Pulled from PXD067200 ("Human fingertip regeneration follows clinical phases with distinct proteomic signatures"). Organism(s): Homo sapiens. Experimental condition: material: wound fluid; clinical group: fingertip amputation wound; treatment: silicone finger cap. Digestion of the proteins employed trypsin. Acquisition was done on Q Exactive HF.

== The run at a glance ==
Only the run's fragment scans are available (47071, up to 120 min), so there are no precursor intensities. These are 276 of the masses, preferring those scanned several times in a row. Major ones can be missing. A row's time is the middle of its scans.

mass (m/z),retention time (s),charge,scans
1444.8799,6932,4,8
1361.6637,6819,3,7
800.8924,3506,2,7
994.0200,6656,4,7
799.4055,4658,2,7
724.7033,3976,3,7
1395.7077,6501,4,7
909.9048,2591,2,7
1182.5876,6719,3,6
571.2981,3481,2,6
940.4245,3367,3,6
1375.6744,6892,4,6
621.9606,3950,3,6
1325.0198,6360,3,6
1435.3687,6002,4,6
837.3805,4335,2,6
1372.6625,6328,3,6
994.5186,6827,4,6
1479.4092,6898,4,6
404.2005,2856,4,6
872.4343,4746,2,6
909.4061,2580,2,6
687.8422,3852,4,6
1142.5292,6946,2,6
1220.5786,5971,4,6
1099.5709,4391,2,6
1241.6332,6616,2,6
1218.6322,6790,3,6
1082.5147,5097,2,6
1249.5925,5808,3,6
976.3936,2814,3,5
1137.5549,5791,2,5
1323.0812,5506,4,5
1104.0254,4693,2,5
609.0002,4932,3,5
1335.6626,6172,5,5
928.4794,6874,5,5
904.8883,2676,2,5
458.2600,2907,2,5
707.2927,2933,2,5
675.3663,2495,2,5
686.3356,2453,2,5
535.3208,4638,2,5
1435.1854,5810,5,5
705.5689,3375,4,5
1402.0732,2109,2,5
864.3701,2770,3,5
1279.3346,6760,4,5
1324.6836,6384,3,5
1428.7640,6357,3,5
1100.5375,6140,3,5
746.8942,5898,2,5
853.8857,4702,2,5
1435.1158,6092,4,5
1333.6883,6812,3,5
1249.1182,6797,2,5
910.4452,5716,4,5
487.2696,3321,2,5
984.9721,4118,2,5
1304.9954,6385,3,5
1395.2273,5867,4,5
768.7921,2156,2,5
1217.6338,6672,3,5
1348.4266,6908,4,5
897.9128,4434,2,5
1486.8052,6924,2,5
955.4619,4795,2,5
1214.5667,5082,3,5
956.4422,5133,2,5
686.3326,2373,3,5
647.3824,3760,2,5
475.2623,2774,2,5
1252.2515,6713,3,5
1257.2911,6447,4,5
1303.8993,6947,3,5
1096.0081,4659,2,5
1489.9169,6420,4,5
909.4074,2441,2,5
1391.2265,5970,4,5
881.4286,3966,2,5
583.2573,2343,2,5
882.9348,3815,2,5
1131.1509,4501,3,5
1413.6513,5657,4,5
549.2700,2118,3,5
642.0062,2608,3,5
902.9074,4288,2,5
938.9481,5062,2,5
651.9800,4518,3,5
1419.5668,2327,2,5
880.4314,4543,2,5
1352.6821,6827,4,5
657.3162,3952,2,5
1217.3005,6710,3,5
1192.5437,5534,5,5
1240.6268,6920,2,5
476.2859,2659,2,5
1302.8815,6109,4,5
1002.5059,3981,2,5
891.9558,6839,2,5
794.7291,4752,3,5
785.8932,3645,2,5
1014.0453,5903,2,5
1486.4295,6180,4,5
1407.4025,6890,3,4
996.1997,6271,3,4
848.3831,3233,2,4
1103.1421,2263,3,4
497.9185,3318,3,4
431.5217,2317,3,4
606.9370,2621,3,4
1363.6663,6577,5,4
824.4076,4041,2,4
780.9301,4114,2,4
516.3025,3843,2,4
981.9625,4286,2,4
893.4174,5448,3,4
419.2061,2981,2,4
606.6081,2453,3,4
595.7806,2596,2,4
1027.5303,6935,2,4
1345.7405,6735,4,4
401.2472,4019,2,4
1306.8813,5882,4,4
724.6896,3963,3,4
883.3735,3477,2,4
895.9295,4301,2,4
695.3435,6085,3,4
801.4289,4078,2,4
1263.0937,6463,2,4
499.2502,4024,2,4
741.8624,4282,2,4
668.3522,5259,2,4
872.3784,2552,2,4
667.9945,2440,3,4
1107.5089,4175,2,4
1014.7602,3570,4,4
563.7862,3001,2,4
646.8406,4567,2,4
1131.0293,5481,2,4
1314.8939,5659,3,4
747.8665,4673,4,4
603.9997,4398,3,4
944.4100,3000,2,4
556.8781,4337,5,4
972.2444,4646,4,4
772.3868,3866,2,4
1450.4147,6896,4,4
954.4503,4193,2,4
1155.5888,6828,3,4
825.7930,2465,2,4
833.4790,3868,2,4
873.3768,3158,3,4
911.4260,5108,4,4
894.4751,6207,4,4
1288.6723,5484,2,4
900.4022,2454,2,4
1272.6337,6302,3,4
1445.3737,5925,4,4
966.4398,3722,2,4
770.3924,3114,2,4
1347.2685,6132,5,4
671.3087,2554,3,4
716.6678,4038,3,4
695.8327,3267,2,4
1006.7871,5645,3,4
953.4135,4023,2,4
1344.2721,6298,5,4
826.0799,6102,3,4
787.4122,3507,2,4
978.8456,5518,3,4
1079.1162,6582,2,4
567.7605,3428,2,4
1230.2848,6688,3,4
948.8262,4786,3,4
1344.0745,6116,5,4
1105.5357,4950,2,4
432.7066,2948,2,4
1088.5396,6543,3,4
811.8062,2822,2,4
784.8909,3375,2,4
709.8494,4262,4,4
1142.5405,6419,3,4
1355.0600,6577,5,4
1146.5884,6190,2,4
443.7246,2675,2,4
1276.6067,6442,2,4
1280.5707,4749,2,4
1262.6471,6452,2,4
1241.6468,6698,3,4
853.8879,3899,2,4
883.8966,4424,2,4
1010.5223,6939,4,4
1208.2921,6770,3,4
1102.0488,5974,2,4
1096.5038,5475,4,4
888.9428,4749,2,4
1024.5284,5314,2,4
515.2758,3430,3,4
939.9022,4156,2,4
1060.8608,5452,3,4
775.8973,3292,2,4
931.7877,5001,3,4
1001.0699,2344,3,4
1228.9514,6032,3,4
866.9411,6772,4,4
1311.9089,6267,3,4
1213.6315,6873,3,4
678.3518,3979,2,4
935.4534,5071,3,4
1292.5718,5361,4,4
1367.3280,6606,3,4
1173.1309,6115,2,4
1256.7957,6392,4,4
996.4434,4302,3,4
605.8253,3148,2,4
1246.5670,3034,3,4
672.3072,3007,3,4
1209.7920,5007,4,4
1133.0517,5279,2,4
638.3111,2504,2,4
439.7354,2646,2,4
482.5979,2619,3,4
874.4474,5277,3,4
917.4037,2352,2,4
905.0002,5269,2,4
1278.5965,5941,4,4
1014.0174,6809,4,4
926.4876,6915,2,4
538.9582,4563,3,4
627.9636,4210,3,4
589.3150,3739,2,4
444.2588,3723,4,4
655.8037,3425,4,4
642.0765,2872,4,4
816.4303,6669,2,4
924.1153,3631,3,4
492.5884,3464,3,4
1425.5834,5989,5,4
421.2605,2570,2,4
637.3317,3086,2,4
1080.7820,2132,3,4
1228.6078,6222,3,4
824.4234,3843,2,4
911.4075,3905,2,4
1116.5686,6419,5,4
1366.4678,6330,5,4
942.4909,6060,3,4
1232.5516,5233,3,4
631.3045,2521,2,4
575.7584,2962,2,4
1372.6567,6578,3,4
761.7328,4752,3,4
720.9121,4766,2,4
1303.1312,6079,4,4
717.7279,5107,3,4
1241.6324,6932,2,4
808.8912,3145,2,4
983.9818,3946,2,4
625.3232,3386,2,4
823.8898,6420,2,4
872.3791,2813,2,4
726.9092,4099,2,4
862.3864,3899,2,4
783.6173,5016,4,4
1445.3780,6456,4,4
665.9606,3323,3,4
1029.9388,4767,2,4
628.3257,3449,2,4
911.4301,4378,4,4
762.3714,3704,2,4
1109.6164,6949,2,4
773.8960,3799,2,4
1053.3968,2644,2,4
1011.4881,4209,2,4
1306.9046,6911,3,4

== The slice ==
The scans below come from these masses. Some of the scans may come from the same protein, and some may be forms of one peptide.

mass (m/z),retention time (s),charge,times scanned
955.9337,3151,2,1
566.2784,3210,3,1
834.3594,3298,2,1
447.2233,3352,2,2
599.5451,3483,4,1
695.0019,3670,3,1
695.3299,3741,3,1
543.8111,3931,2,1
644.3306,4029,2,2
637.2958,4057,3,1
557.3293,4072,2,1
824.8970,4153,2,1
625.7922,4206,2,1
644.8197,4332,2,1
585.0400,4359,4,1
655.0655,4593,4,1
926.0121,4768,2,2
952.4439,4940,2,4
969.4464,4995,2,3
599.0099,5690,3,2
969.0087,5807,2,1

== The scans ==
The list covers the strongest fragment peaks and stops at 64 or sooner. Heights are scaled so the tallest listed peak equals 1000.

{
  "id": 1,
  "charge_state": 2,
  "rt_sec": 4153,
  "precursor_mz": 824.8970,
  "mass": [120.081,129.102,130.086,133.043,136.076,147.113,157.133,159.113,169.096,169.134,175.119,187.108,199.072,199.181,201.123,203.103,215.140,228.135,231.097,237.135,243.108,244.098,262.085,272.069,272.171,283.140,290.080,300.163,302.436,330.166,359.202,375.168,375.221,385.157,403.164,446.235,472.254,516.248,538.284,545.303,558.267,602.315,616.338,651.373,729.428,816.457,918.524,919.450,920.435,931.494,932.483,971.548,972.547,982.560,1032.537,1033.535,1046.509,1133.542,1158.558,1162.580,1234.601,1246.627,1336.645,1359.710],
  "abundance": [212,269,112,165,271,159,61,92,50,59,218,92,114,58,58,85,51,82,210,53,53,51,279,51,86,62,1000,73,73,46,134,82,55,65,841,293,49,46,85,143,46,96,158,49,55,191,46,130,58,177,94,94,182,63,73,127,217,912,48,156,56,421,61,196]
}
Ions assigned:
- 133.043: a1
- 159.113: internal-VS-CO
- 169.096: internal-VS-H2O
- 175.119: y1
- 187.108: internal-VS
- 201.123: internal-LS
- 262.085: a2
- 272.069: b2-H2O
- 272.171: y2
- 290.080: b2
- 359.202: y3
- 375.168: a3
- 385.157: b3-H2O
- 403.164: b3
- 446.235: y4
- 516.248: b4
- 545.303: y5
- 558.267: y11-H2O(2+)
- 616.338: y6
- 729.428: y7
- 816.457: y8
- 1046.509: y10
- 1133.542: y11
- 1246.627: y12
- 1359.710: y13
Proposed peptide: C(cam)ELLSDDSLAVSSPR (confidence 99%)

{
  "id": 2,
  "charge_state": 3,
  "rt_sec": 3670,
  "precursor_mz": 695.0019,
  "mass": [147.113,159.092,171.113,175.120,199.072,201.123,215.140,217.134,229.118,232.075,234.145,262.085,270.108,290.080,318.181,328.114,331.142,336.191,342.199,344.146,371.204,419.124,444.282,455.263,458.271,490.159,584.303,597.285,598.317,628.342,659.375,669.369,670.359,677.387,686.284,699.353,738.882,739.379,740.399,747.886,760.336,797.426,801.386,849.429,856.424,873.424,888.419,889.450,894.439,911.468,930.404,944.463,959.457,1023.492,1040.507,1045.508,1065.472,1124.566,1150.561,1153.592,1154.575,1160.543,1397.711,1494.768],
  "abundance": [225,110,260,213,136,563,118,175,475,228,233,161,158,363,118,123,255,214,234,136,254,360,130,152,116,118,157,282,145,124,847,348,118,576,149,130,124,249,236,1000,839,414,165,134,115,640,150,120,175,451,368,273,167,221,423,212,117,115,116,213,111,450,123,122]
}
Ions assigned:
- 147.113: y1
- 171.113: b2
- 234.145: y2
- 331.142: b3
- 371.204: y3
- 419.124: internal-C(cam)EE
- 455.263: internal-PPFI
- 490.159: internal-AC(cam)EE
- 584.303: internal-PPFIE
- 669.369: y6
- 686.284: b6
- 699.353: y13(2+)
- 738.882: y14-H2O(2+)
- 739.379: y14-NH3(2+)
- 740.399: y7
- 747.886: y14(2+)
- 797.426: y8
- 894.439: y9-NH3
- 911.468: y9
- 930.404: b8
- 1023.492: y10-NH3
- 1040.507: y10
- 1153.592: y11
- 1397.711: y13
- 1494.768: y14
Proposed peptide: VAC(cam)EEPPFIENGAANLHSK (confidence 99%)

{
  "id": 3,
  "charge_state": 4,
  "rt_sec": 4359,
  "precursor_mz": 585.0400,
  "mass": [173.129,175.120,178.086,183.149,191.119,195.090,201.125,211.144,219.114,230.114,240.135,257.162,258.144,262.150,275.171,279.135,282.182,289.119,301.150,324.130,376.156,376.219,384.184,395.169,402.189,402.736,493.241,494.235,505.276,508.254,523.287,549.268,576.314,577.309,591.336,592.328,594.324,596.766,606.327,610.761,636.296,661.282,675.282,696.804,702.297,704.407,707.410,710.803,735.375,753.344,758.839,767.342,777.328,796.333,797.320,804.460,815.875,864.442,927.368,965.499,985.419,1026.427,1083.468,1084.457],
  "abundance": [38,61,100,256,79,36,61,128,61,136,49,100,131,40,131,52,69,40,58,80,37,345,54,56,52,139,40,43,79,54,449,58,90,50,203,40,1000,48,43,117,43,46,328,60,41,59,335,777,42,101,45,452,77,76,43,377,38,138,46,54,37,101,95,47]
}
Ions assigned:
- 183.149: internal-LP-CO
- 191.119: internal-AF-CO
- 211.144: internal-LP
- 219.114: internal-AF
- 230.114: internal-TQ
- 257.162: y2-H2O
- 258.144: y2-NH3
- 262.150: y4(2+)
- 275.171: y2
- 282.182: internal-ALP
- 301.150: b3
- 324.130: internal-GHE
- 376.219: y3
- 384.184: b4-H2O
- 395.169: internal-GHEA
- 402.736: y7(2+)
- 505.276: y4-H2O
- 523.287: y4
- 549.268: b5
- 576.314: y5-H2O
- 594.324: y5
- 610.761: b11(2+)
- 636.296: b6
- 675.282: b12(2+)
- 702.297: b13-NH3(2+)
- 707.410: y6
- 710.803: b13(2+)
- 758.839: b14-NH3(2+)
- 767.342: b14(2+)
- 796.333: b7
- 804.460: y7
- 815.875: b15(2+)
- 927.368: b8
- 1026.427: b9
- 1083.468: b10
Proposed peptide: KGDTFSC(cam)MVGHEALPLAFTQK (confidence 99%)

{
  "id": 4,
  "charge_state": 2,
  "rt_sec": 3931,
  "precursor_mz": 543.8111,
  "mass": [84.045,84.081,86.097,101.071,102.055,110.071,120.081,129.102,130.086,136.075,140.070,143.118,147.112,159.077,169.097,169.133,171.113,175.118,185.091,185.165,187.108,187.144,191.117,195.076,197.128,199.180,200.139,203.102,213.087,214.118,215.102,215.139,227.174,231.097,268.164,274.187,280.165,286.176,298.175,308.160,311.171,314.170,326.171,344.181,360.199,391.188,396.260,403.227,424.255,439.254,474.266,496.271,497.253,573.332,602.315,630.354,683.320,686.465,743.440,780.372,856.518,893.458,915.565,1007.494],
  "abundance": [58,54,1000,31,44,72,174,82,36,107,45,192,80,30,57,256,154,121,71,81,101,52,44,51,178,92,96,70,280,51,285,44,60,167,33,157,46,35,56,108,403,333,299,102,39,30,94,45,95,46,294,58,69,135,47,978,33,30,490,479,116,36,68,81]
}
Ions assigned:
- 84.045: immonium E-H2O
- 84.081: immonium K-NH3
- 86.097: immonium L/I
- 102.055: immonium E
- 175.118: y1
- 199.180: internal-LL-CO
- 203.102: a2
- 213.087: b2-H2O
- 227.174: internal-LL
- 231.097: b2
- 326.171: b3-H2O
- 344.181: b3
- 439.254: b4-H2O
- 630.354: y5
- 743.440: y6
- 856.518: y7
Proposed peptide: TELLPKTER (confidence 95%)
Probably co-isolated: VDVIPVNLPGEHGQR, charge 3, m/z 543.96; its peaks: b2 215.102, b3 314.170, y3 360.199, y4 497.253, y6 683.320, y7 780.372, y8 893.458, y9 1007.494

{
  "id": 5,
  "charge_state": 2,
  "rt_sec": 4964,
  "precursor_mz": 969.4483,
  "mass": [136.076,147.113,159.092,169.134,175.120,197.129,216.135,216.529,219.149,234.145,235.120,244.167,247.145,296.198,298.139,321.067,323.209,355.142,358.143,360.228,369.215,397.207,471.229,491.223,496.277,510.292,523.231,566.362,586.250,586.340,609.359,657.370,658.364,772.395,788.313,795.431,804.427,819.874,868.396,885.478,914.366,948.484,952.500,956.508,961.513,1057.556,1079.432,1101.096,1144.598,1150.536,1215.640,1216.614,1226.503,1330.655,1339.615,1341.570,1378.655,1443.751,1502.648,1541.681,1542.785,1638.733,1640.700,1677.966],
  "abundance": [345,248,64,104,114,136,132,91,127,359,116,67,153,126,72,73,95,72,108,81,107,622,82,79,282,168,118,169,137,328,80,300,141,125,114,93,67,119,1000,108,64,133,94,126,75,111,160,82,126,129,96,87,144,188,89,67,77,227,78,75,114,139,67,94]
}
Ions assigned:
- 136.076: immonium Y
- 147.113: y1
- 216.135: y2-H2O
- 234.145: y2
- 358.143: internal-PPM(diox)
- 369.215: a4
- 397.207: b4
- 471.229: internal-PPM(diox)L
- 510.292: y4
- 586.250: internal-PPM(diox)LD
- 804.427: y6
- 819.874: y14(2+)
- 868.396: y15(2+)
- 948.484: y8
- 1150.536: y10
- 1378.655: y12
- 1541.681: b14
- 1638.733: y14
Proposed peptide: TTPPM(diox)LDSDGSFFLYSK (confidence 90%)

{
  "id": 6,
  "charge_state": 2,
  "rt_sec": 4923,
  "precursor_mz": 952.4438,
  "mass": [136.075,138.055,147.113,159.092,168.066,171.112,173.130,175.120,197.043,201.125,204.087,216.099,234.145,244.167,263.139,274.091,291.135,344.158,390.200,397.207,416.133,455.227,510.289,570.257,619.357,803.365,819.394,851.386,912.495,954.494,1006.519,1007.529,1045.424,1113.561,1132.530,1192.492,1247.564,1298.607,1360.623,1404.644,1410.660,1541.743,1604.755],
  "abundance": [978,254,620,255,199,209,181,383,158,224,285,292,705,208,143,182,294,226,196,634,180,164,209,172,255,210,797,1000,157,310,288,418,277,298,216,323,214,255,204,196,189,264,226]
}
Compared with scan 5, this peptide measures about 34.01 Da lighter. Shared peaks include scan 5's b4, y1, y2 and y4. Shifted by that mass, divided by the ion's charge: scan 5's y14 to 1604.755, y15(2+) to 851.386.
Ions assigned:
- 136.075: immonium Y
- 147.113: y1
- 234.145: y2
- 397.207: b4
- 510.289: y4
- 570.257: internal-PPM(ox)LD
- 819.394: y15-CH4SO(2+)
- 851.386: y15(2+)
- 1132.530: y10
- 1247.564: y11
- 1360.623: y12
- 1604.755: y14
Proposed peptide: TTPPM(ox)LDSD(-h2o)GSFFLYSK (confidence 50%); alternatively TTPPM(ox)LDS(-h2o)DGSFFLYSK (confidence 15%); alternatively TTPPM(ox)LDSDGS(-h2o)FFLYSK (confidence 15%); alternatively something unlisted (confidence 20%)
The doubt is over which residue is modified.

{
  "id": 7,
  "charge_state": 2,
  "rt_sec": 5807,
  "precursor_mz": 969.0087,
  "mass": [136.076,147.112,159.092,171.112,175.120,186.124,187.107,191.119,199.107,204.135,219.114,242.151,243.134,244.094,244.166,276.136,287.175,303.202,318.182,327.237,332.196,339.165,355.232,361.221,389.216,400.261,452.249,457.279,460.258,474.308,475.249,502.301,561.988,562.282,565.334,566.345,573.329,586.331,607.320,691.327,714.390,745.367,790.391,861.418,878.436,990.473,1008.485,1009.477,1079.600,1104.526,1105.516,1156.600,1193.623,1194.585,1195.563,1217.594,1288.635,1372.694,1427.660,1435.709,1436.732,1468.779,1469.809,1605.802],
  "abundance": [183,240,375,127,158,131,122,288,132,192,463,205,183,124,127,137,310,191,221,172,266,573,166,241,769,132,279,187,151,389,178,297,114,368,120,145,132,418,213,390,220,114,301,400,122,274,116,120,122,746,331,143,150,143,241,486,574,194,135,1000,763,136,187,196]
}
Ions assigned:
- 147.112: y1
- 171.112: internal-LG
- 186.124: y2-H2O
- 187.107: y2-NH3
- 191.119: a2
- 204.135: y2
- 219.114: b2
- 242.151: internal-ALG
- 244.094: internal-NE
- 303.202: y3
- 318.182: internal-GIF
- 332.196: b3
- 355.232: internal-ALGI
- 361.221: a4
- 389.216: b4
- 474.308: a5
- 475.249: y5
- 502.301: b5
- 562.282: y6
- 691.327: y7
- 790.391: y8
- 861.418: y9
- 990.473: y10
- 1104.526: y11
- 1217.594: y12
- 1288.635: y13
- 1435.709: y14
- 1605.802: y16
Proposed peptide: FALGIFAINEAVESGDVGK (confidence 99%)

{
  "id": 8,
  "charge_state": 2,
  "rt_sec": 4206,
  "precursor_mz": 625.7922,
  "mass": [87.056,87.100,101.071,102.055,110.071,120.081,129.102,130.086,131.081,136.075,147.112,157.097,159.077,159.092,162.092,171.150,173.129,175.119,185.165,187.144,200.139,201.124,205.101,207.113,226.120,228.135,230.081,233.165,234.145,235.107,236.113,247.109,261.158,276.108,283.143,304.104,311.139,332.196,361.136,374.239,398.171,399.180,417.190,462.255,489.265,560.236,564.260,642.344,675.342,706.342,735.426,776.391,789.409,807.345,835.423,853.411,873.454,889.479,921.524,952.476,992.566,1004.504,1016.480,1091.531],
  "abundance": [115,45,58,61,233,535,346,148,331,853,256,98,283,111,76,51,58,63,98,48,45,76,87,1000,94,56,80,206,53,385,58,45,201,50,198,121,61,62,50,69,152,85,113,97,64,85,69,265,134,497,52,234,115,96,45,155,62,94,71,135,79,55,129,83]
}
Ions assigned:
- 120.081: immonium F
- 129.102: y1-H2O
- 130.086: y1-NH3
- 136.075: immonium Y
- 147.112: y1
- 173.129: internal-SI-CO
- 201.124: internal-SI
- 207.113: a2
- 235.107: b2
- 283.143: internal-FY-CO
- 311.139: internal-FY
- 398.171: b3
- 462.255: y4
- 560.236: internal-PM(ox)SID
- 642.344: y6-CH4SO
- 706.342: y6
- 789.409: y7-CH4SO
- 853.411: y7
- 952.476: y8-CH4SO
- 1016.480: y8
Proposed peptide: SFYFPM(ox)SIDK (confidence 99%)
Probably co-isolated: SASDLTWDNLK, charge 2, m/z 625.31; its peaks: b2 159.077, b4 361.136, y3 374.239, y4 489.265, y5 675.342, y6 776.391, y7 889.479, y8 1004.504, y9 1091.531

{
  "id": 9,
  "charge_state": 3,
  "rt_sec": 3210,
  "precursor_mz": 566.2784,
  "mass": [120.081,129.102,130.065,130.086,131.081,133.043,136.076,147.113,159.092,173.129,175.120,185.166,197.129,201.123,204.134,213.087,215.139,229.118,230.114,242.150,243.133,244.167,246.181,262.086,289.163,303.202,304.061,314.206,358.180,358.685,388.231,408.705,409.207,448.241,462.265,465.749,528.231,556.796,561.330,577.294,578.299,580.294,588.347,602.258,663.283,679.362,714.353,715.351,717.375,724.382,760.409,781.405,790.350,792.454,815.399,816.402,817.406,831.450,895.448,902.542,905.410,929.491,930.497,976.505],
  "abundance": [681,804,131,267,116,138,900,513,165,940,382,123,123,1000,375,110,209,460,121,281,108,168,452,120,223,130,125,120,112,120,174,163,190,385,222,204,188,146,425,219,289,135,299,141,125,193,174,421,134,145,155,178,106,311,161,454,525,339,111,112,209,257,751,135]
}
Ions assigned:
- 129.102: y1-H2O
- 130.086: y1-NH3
- 133.043: a1
- 136.076: immonium Y
- 147.113: y1
- 246.181: y2
- 262.086: b2
- 358.180: b6(2+)
- 448.241: y4
- 561.330: y5
- 602.258: b5
- 715.351: b6
- 724.382: y6
- 781.405: y7
- 895.448: y8
Proposed peptide: C(cam)TKPDLSNGYISDVK (confidence 99%)

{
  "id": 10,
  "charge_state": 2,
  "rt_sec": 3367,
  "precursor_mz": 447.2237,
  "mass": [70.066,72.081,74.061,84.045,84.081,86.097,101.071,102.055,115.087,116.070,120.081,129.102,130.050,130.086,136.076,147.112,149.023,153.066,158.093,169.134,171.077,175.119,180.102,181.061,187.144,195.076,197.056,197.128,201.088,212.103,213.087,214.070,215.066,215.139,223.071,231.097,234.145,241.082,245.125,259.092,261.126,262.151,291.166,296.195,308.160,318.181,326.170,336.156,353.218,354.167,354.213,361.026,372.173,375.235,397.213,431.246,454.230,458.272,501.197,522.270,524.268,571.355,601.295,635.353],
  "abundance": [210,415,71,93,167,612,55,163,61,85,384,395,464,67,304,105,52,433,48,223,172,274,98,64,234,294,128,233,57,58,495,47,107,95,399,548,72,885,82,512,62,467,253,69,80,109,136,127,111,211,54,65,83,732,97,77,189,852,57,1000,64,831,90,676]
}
Ions assigned:
- 70.066: immonium P
- 84.045: immonium E-H2O
- 86.097: immonium L/I
- 102.055: a1
- 136.076: immonium Y
- 158.093: y1-NH3
- 175.119: y1
- 231.097: a2
- 241.082: b2-H2O
- 245.125: y2-NH3
- 259.092: b2
- 262.151: y2
- 318.181: y5(2+)
- 354.167: b3-H2O
- 372.173: b3
- 522.270: y4
- 635.353: y5
Proposed peptide: EELPYSR (confidence 90%)

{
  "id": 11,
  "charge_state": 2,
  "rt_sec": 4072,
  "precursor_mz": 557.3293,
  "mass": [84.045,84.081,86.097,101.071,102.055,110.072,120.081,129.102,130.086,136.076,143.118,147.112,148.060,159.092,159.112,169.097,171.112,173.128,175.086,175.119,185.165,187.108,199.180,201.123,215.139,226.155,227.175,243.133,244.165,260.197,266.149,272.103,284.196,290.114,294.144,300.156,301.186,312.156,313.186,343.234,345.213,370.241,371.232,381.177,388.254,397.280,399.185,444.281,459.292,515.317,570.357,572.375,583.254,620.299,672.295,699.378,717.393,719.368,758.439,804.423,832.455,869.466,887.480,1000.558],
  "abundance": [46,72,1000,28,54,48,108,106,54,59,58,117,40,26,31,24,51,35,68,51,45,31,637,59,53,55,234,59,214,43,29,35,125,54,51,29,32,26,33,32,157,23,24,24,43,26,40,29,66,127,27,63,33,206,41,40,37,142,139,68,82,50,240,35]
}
Ions assigned:
- 84.045: immonium E-H2O
- 84.081: immonium K-NH3
- 86.097: immonium L/I
- 101.071: immonium Q
- 102.055: immonium E
- 129.102: y1-H2O
- 130.086: y1-NH3
- 143.118: internal-IG-CO
- 147.112: y1
- 171.112: internal-IG
- 199.180: a2
- 215.139: internal-EL-CO
- 227.175: b2
- 243.133: internal-EL
- 260.197: y2
- 284.196: b3
- 300.156: internal-IGE
- 313.186: internal-LAQ
- 370.241: y3-H2O
- 371.232: y3-NH3
- 388.254: y3
- 459.292: y4
- 572.375: y5
- 869.466: y8-H2O
- 887.480: y8
- 1000.558: y9
Proposed peptide: LIGEELAQLK (confidence 99%)

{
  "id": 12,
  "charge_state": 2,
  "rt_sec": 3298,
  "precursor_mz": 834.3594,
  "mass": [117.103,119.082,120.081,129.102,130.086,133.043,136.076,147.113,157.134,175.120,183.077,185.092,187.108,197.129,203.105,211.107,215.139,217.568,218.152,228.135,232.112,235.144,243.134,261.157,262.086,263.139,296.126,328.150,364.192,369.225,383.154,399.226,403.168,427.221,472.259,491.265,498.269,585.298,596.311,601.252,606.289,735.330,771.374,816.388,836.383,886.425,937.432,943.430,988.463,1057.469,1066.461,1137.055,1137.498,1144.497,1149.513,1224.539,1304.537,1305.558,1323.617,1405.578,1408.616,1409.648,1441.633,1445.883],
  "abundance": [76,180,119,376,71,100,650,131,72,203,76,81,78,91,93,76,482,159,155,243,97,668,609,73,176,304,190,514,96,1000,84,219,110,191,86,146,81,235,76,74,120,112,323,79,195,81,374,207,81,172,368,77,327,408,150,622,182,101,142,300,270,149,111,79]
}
Ions assigned:
- 133.043: immonium C(cam)
- 136.076: immonium Y
- 175.120: y1
- 235.144: a2
- 263.139: b2
- 364.192: b3
- 369.225: y3
- 498.269: y4
- 585.298: y5
- 771.374: y6
- 943.430: y8
- 1057.469: y9
- 1144.497: y10
- 1304.537: y11
- 1405.578: y12
Proposed peptide: YVTC(cam)SNGDWSEPPR (confidence 99%)

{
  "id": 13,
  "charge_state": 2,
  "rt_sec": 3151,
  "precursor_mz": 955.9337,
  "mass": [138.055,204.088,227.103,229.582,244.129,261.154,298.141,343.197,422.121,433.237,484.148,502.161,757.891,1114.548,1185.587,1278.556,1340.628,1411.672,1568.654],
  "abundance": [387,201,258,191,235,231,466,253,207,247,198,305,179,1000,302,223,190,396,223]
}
Ions assigned:
- 227.103: b2-NH3
- 244.129: b2
- 261.154: y3
- 343.197: b3
- 433.237: y5
- 1568.654: y14
Proposed peptide: DKVQYEC(cam)ATGYYTAGGK (confidence 90%)

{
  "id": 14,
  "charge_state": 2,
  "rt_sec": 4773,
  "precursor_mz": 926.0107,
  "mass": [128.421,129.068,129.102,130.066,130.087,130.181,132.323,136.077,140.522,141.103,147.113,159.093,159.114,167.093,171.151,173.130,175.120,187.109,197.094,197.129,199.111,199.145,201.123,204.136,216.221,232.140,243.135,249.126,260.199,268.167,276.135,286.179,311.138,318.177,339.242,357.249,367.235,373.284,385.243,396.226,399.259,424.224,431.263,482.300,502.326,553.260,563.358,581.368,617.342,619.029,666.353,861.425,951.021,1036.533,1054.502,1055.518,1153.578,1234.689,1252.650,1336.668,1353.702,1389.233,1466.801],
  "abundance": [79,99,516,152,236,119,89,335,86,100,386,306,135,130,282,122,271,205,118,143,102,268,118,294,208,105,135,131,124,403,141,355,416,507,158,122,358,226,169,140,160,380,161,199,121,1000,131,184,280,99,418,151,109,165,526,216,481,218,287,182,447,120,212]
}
Ions assigned:
- 129.102: y1-H2O
- 130.087: y1-NH3
- 147.113: y1
- 159.093: immonium W
- 171.151: a2
- 173.130: internal-TV-CO
- 187.109: y2-NH3
- 199.145: b2
- 201.123: internal-TV
- 204.136: y2
- 268.167: b3-H2O
- 286.179: b3
- 318.177: y3
- 357.249: a4
- 367.235: b4-H2O
- 385.243: b4
- 399.259: internal-VSVL
- 431.263: y4
- 581.368: b6-H2O
- 617.342: y5
- 1054.502: y8
- 1153.578: y9
- 1234.689: b11
- 1252.650: y10
- 1336.668: y11-NH3
- 1353.702: y11
- 1466.801: y12
Proposed peptide: VVSVLTVVH(cam)QDWLNGK (confidence 60%); alternatively VVSVLTVVHQD(cam)WLNGK (confidence 10%); alternatively something unlisted (confidence 30%)
The doubt is over which residue is modified.

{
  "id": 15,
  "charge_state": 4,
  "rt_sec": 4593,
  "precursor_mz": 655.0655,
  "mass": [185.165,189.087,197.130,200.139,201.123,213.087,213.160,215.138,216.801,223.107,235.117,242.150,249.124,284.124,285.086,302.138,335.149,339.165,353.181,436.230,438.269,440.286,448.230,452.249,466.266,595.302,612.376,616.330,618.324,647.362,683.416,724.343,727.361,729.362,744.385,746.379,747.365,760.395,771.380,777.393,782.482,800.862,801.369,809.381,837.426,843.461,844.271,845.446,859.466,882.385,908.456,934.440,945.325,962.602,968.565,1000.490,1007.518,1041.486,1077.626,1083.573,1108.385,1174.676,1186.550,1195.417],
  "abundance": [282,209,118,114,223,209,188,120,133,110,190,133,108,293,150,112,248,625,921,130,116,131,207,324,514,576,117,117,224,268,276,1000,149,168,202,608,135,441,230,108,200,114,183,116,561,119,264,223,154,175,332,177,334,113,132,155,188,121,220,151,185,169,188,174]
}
Ions assigned:
- 335.149: y2
- 448.230: y3
- 595.302: y4
- 724.343: y5
- 800.862: b13-NH3(2+)
- 801.369: b13-NH3(2+) 13C
- 809.381: b13(2+)
- 837.426: y6
- 1000.490: y7
- 1186.550: y9
Proposed peptide: WDFDNRPHILHGEYIEFIC(cam)R (confidence 90%)

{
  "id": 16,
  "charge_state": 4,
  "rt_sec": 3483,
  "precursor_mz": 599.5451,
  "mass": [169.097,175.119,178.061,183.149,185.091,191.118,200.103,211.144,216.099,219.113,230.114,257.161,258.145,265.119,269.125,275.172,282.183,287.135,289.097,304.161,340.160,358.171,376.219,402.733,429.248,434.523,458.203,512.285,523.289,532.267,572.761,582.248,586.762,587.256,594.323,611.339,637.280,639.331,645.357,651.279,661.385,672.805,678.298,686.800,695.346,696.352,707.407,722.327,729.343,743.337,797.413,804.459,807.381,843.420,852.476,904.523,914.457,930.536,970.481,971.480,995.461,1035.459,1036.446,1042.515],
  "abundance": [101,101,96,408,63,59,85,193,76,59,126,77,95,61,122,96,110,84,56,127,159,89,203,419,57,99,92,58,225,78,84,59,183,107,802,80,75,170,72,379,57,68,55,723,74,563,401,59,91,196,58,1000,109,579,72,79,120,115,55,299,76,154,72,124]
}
Ions assigned:
- 257.161: y2-H2O
- 258.145: y2-NH3
- 275.172: y2
- 282.183: internal-ALP
- 287.135: b5-H2O(2+)
- 376.219: y3
- 402.733: y7(2+)
- 429.248: internal-PLAF
- 523.289: y4
- 594.323: y5
- 707.407: y6
- 804.459: y7
Proposed peptide: K(ac)GDTFSC(cam)M(ox)VGHEALPLAFTQK (confidence 20%); alternatively (ac)-KGDTFSC(cam)M(ox)VGHEALPLAFTQK (confidence 10%); alternatively something unlisted (confidence 70%)
The doubt is over which residue is modified.

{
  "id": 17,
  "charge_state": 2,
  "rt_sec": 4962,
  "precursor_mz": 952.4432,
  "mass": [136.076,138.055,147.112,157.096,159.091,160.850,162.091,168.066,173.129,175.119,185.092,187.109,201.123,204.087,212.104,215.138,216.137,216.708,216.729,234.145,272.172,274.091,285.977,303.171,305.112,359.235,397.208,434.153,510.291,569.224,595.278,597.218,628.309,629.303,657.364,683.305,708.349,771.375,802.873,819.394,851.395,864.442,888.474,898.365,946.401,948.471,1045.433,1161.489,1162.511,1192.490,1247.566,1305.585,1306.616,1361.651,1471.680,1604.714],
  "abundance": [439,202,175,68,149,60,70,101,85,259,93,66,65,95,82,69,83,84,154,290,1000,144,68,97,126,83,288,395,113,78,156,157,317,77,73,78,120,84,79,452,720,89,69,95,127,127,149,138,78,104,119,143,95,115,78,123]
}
Ions assigned:
- 136.076: immonium Y
- 147.112: y1
- 185.092: b2-H2O
- 216.137: y2-H2O
- 234.145: y2
- 397.208: b4
- 510.291: y4
- 657.364: y5
- 802.873: y14(2+)
- 819.394: y15-CH4SO(2+)
- 851.395: y15(2+)
- 948.471: y8
- 1247.566: y11
- 1604.714: y14
Proposed peptide: TTPPM(ox)LD(-h2o)SDGSFFLYSK (confidence 35%); alternatively TTPPM(ox)LDSD(-h2o)GSFFLYSK (confidence 35%); alternatively TTPPM(ox)LDS(-h2o)DGSFFLYSK (confidence 10%); alternatively something unlisted (confidence 20%)
The doubt is over which residue is modified.

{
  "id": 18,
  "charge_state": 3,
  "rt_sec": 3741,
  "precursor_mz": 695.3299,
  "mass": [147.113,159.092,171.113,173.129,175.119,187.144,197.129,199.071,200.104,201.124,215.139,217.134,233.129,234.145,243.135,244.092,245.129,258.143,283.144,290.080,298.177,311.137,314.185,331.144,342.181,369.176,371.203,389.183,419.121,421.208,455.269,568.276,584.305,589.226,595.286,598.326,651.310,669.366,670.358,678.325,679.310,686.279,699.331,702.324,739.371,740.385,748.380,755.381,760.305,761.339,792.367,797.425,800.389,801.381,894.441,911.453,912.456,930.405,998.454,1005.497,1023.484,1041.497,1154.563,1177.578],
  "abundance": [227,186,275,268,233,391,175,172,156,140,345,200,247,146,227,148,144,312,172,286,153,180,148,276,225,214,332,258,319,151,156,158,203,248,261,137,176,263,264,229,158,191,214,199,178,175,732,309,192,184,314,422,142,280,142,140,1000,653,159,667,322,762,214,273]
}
Against scan 2, the neutral mass is about 0.98 Da heavier. Shared peaks include that scan's b3, b6, b8, y1, y2, y3, y6 and y8. Shifted by that mass, divided by the ion's charge: that scan's y9 to 912.456, y10 to 1041.497, y11 to 1154.563, y14(2+) to 748.380.
Ions assigned:
- 147.113: y1
- 171.113: b2
- 200.104: internal-GAA
- 234.145: y2
- 244.092: internal-N(deam)GA
- 331.144: b3
- 342.181: internal-PPF
- 371.203: y3
- 419.121: internal-C(cam)EE
- 455.269: internal-PPFI
- 584.305: internal-PPFIE
- 589.226: b5
- 598.326: y5
- 669.366: y6
- 686.279: b6
- 699.331: internal-PPFIEN(deam)
- 739.371: y14-H2O(2+)
- 748.380: y14(2+)
- 797.425: y8
- 894.441: y9-H2O
- 912.456: y9
- 930.405: b8
- 1023.484: y10-H2O
- 1041.497: y10
- 1154.563: y11
Proposed peptide: VAC(cam)EEPPFIEN(deam)GAANLHSK (confidence 99%)

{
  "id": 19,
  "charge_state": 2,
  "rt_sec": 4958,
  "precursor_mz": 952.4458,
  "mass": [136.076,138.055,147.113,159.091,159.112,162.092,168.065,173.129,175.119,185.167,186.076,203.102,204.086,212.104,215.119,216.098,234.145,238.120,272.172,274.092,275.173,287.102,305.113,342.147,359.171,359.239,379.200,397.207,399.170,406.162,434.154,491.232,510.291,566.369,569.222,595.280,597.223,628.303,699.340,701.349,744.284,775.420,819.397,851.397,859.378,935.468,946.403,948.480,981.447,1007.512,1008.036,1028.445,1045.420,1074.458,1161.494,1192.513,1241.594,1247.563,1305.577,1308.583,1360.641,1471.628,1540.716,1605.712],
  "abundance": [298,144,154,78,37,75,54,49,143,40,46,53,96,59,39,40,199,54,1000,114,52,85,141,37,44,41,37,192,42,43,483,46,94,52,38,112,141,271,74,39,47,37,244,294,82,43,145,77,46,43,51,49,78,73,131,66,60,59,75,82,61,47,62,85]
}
Ions assigned:
- 136.076: immonium Y
- 147.113: y1
- 203.102: b2
- 234.145: y2
- 342.147: internal-PPM(ox)
- 379.200: b4-H2O
- 397.207: b4
- 510.291: y4
- 819.397: y15-CH4SO(2+)
- 851.397: y15(2+)
- 859.378: b8
- 948.480: y8
- 1247.563: y11
- 1360.641: y12
Proposed peptide: TTPPM(ox)LDSD(-h2o)GSFFLYSK (confidence 45%); alternatively TTPPM(ox)LD(-h2o)SDGSFFLYSK (confidence 30%); alternatively TTPPM(ox)LDS(-h2o)DGSFFLYSK (confidence 10%); alternatively something unlisted (confidence 15%)
The doubt is over which residue is modified.

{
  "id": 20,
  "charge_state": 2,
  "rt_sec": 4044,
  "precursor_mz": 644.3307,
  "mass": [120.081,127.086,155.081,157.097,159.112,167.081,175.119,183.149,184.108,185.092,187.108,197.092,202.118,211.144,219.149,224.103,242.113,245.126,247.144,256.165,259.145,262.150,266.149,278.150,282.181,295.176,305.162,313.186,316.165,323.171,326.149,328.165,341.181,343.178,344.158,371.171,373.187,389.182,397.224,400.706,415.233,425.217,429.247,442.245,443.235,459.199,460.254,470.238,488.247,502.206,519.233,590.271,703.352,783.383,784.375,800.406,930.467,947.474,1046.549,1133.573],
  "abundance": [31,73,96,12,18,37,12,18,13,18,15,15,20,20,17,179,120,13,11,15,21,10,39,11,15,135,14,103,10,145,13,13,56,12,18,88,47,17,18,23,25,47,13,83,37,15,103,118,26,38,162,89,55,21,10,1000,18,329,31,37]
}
Ions assigned:
- 120.081: immonium F
- 127.086: a2
- 155.081: b2
- 157.097: internal-PS-CO
- 159.112: internal-SV-CO
- 167.081: internal-PS-H2O
- 175.119: y1
- 183.149: internal-PL-CO
- 185.092: internal-PS
- 187.108: internal-SV
- 211.144: internal-PL
- 219.149: internal-VF-CO
- 224.103: b3-H2O
- 242.113: b3
- 245.126: y2-NH3
- 247.144: internal-VF
- 262.150: y2
- 282.181: internal-PLA
- 313.186: a4
- 323.171: b4-H2O
- 341.181: b4
- 343.178: y6-H2O(2+)
- 400.706: y7(2+)
- 429.247: internal-FPLA
- 460.254: a5
- 470.238: b5-H2O
- 488.247: b5
- 502.206: y4-NH3
- 519.233: y4
- 590.271: y5
- 703.352: y6
- 783.383: y7-NH3
- 800.406: y7
- 947.474: y8
- 1046.549: y9
- 1133.573: y10
Proposed peptide: GPSVFPLAPC(cam)SR (confidence 99%)

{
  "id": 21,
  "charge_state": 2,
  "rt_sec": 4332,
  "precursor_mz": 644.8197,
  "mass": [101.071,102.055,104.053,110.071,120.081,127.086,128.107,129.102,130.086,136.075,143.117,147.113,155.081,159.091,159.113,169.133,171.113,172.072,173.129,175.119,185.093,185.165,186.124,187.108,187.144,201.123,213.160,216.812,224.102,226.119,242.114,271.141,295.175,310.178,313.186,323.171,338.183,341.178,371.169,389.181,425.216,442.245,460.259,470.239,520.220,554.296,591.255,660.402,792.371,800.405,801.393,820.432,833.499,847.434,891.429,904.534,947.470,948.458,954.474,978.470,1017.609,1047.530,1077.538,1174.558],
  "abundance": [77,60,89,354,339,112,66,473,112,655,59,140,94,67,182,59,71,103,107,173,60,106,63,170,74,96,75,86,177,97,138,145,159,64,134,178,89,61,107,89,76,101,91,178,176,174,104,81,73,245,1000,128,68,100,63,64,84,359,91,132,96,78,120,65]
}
Ions assigned: no assignments
Proposed peptide: none found

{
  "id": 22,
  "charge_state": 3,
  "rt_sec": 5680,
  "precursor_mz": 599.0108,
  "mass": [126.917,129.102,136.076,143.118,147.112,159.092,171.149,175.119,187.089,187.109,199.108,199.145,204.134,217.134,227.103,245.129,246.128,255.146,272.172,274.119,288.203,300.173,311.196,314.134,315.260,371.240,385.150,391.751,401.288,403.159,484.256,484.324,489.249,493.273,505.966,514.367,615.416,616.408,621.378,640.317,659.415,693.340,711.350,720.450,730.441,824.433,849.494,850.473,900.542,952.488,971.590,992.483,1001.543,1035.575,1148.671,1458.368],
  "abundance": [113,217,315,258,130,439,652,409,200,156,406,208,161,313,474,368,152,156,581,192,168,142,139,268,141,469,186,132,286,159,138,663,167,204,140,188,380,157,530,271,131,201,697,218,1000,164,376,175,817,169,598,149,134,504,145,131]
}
Ions assigned:
- 175.119: y1
- 288.203: y2
- 401.288: y3
- 493.273: b4
- 514.367: y4
- 615.416: y5
- 640.317: b5
- 693.340: b6-H2O
- 711.350: b6
- 730.441: y6
- 824.433: b7
- 900.542: y8
- 952.488: b9
- 971.590: y9
Proposed peptide: EHLLM(ox)ALAGIDTLLIR (confidence 99%)

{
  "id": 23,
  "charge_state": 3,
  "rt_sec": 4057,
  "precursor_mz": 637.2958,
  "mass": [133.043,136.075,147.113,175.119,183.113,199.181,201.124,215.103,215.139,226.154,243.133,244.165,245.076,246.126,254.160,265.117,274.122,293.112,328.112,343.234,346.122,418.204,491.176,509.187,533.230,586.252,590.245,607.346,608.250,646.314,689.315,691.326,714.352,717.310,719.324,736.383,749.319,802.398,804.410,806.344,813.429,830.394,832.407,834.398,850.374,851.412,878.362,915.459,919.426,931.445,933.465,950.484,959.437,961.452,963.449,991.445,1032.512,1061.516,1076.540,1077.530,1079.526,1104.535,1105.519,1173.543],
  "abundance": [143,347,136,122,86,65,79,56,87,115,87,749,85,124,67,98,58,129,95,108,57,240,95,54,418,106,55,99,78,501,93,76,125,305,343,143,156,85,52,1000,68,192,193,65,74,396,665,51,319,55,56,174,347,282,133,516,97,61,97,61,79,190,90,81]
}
Ions assigned:
- 133.043: immonium C(cam)
- 136.075: immonium Y
- 147.113: y1
- 806.344: b7
- 878.362: y6
- 919.426: b8
- 991.445: y7
- 1032.512: b9
- 1104.535: y8
Proposed peptide: SAC(cam)IYNPIIYC(cam)FM(ox)NK (confidence 75%); alternatively something unlisted (confidence 25%)

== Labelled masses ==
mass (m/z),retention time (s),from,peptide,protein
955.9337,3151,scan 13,DKVQYEC(cam)ATGYYTAGGK,F13B
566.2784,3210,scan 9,C(cam)TKPDLSNGYISDVK,F13B
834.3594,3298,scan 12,YVTC(cam)SNGDWSEPPR,CFHR4
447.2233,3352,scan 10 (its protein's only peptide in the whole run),EELPYSR,MUC5B (rests on one peptide)
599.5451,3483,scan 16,K(ac)GDTFSC(cam)M(ox)VGHEALPLAFTQK (only a guess),"IGHA1, if the peptide is right"
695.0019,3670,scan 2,VAC(cam)EEPPFIENGAANLHSK,F13B
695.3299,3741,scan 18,VAC(cam)EEPPFIEN(deam)GAANLHSK,F13B
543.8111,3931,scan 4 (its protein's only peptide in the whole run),TELLPKTER,YTHDC2 (rests on one peptide)
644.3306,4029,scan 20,GPSVFPLAPC(cam)SR,IGHG2 (or a close relative)
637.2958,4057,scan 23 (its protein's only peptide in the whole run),SAC(cam)IYNPIIYC(cam)FM(ox)NK (uncertain),"OPN1SW, if the peptide is right (rests on one peptide)"
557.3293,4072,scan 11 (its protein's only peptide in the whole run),LIGEELAQLK,ATXN3 (rests on one peptide)
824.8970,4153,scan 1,C(cam)ELLSDDSLAVSSPR,APEH
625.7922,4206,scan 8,SFYFPM(ox)SIDK,F13B
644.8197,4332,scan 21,unknown,-
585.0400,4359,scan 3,KGDTFSC(cam)MVGHEALPLAFTQK,IGHA1
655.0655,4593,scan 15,WDFDNRPHILHGEYIEFIC(cam)R,F13B
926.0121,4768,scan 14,VVSVLTVVH(cam)QDWLNGK (uncertain),"IGHG2, if the peptide is right"
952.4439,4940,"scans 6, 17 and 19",TTPPM(ox)LDSD(-h2o)GSFFLYSK (site uncertain),IGHG2 (or a close relative)
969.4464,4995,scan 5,TTPPM(diox)LDSDGSFFLYSK,IGHG2 (or a close relative)
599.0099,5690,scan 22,EHLLM(ox)ALAGIDTLLIR,HSPG2
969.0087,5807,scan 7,FALGIFAINEAVESGDVGK,IQGAP1

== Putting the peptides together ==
- Scans 2, 8, 9, 13, 15 and 18: 5 peptides of Coagulation factor XIII B chain (F13B, P05160). These scans cover residues 44-53, 91-105, 174-190, 334-352 and 598-617 of its 661 residues.
- Scans 5, 6, 17, 19 and 20: 2 peptides of Immunoglobulin heavy constant gamma 2 (IGHG2, P01859). These scans cover residues 5-16 and 272-288 of its 395 residues. Each could also come from a close relative. Scan 14 may belong here too.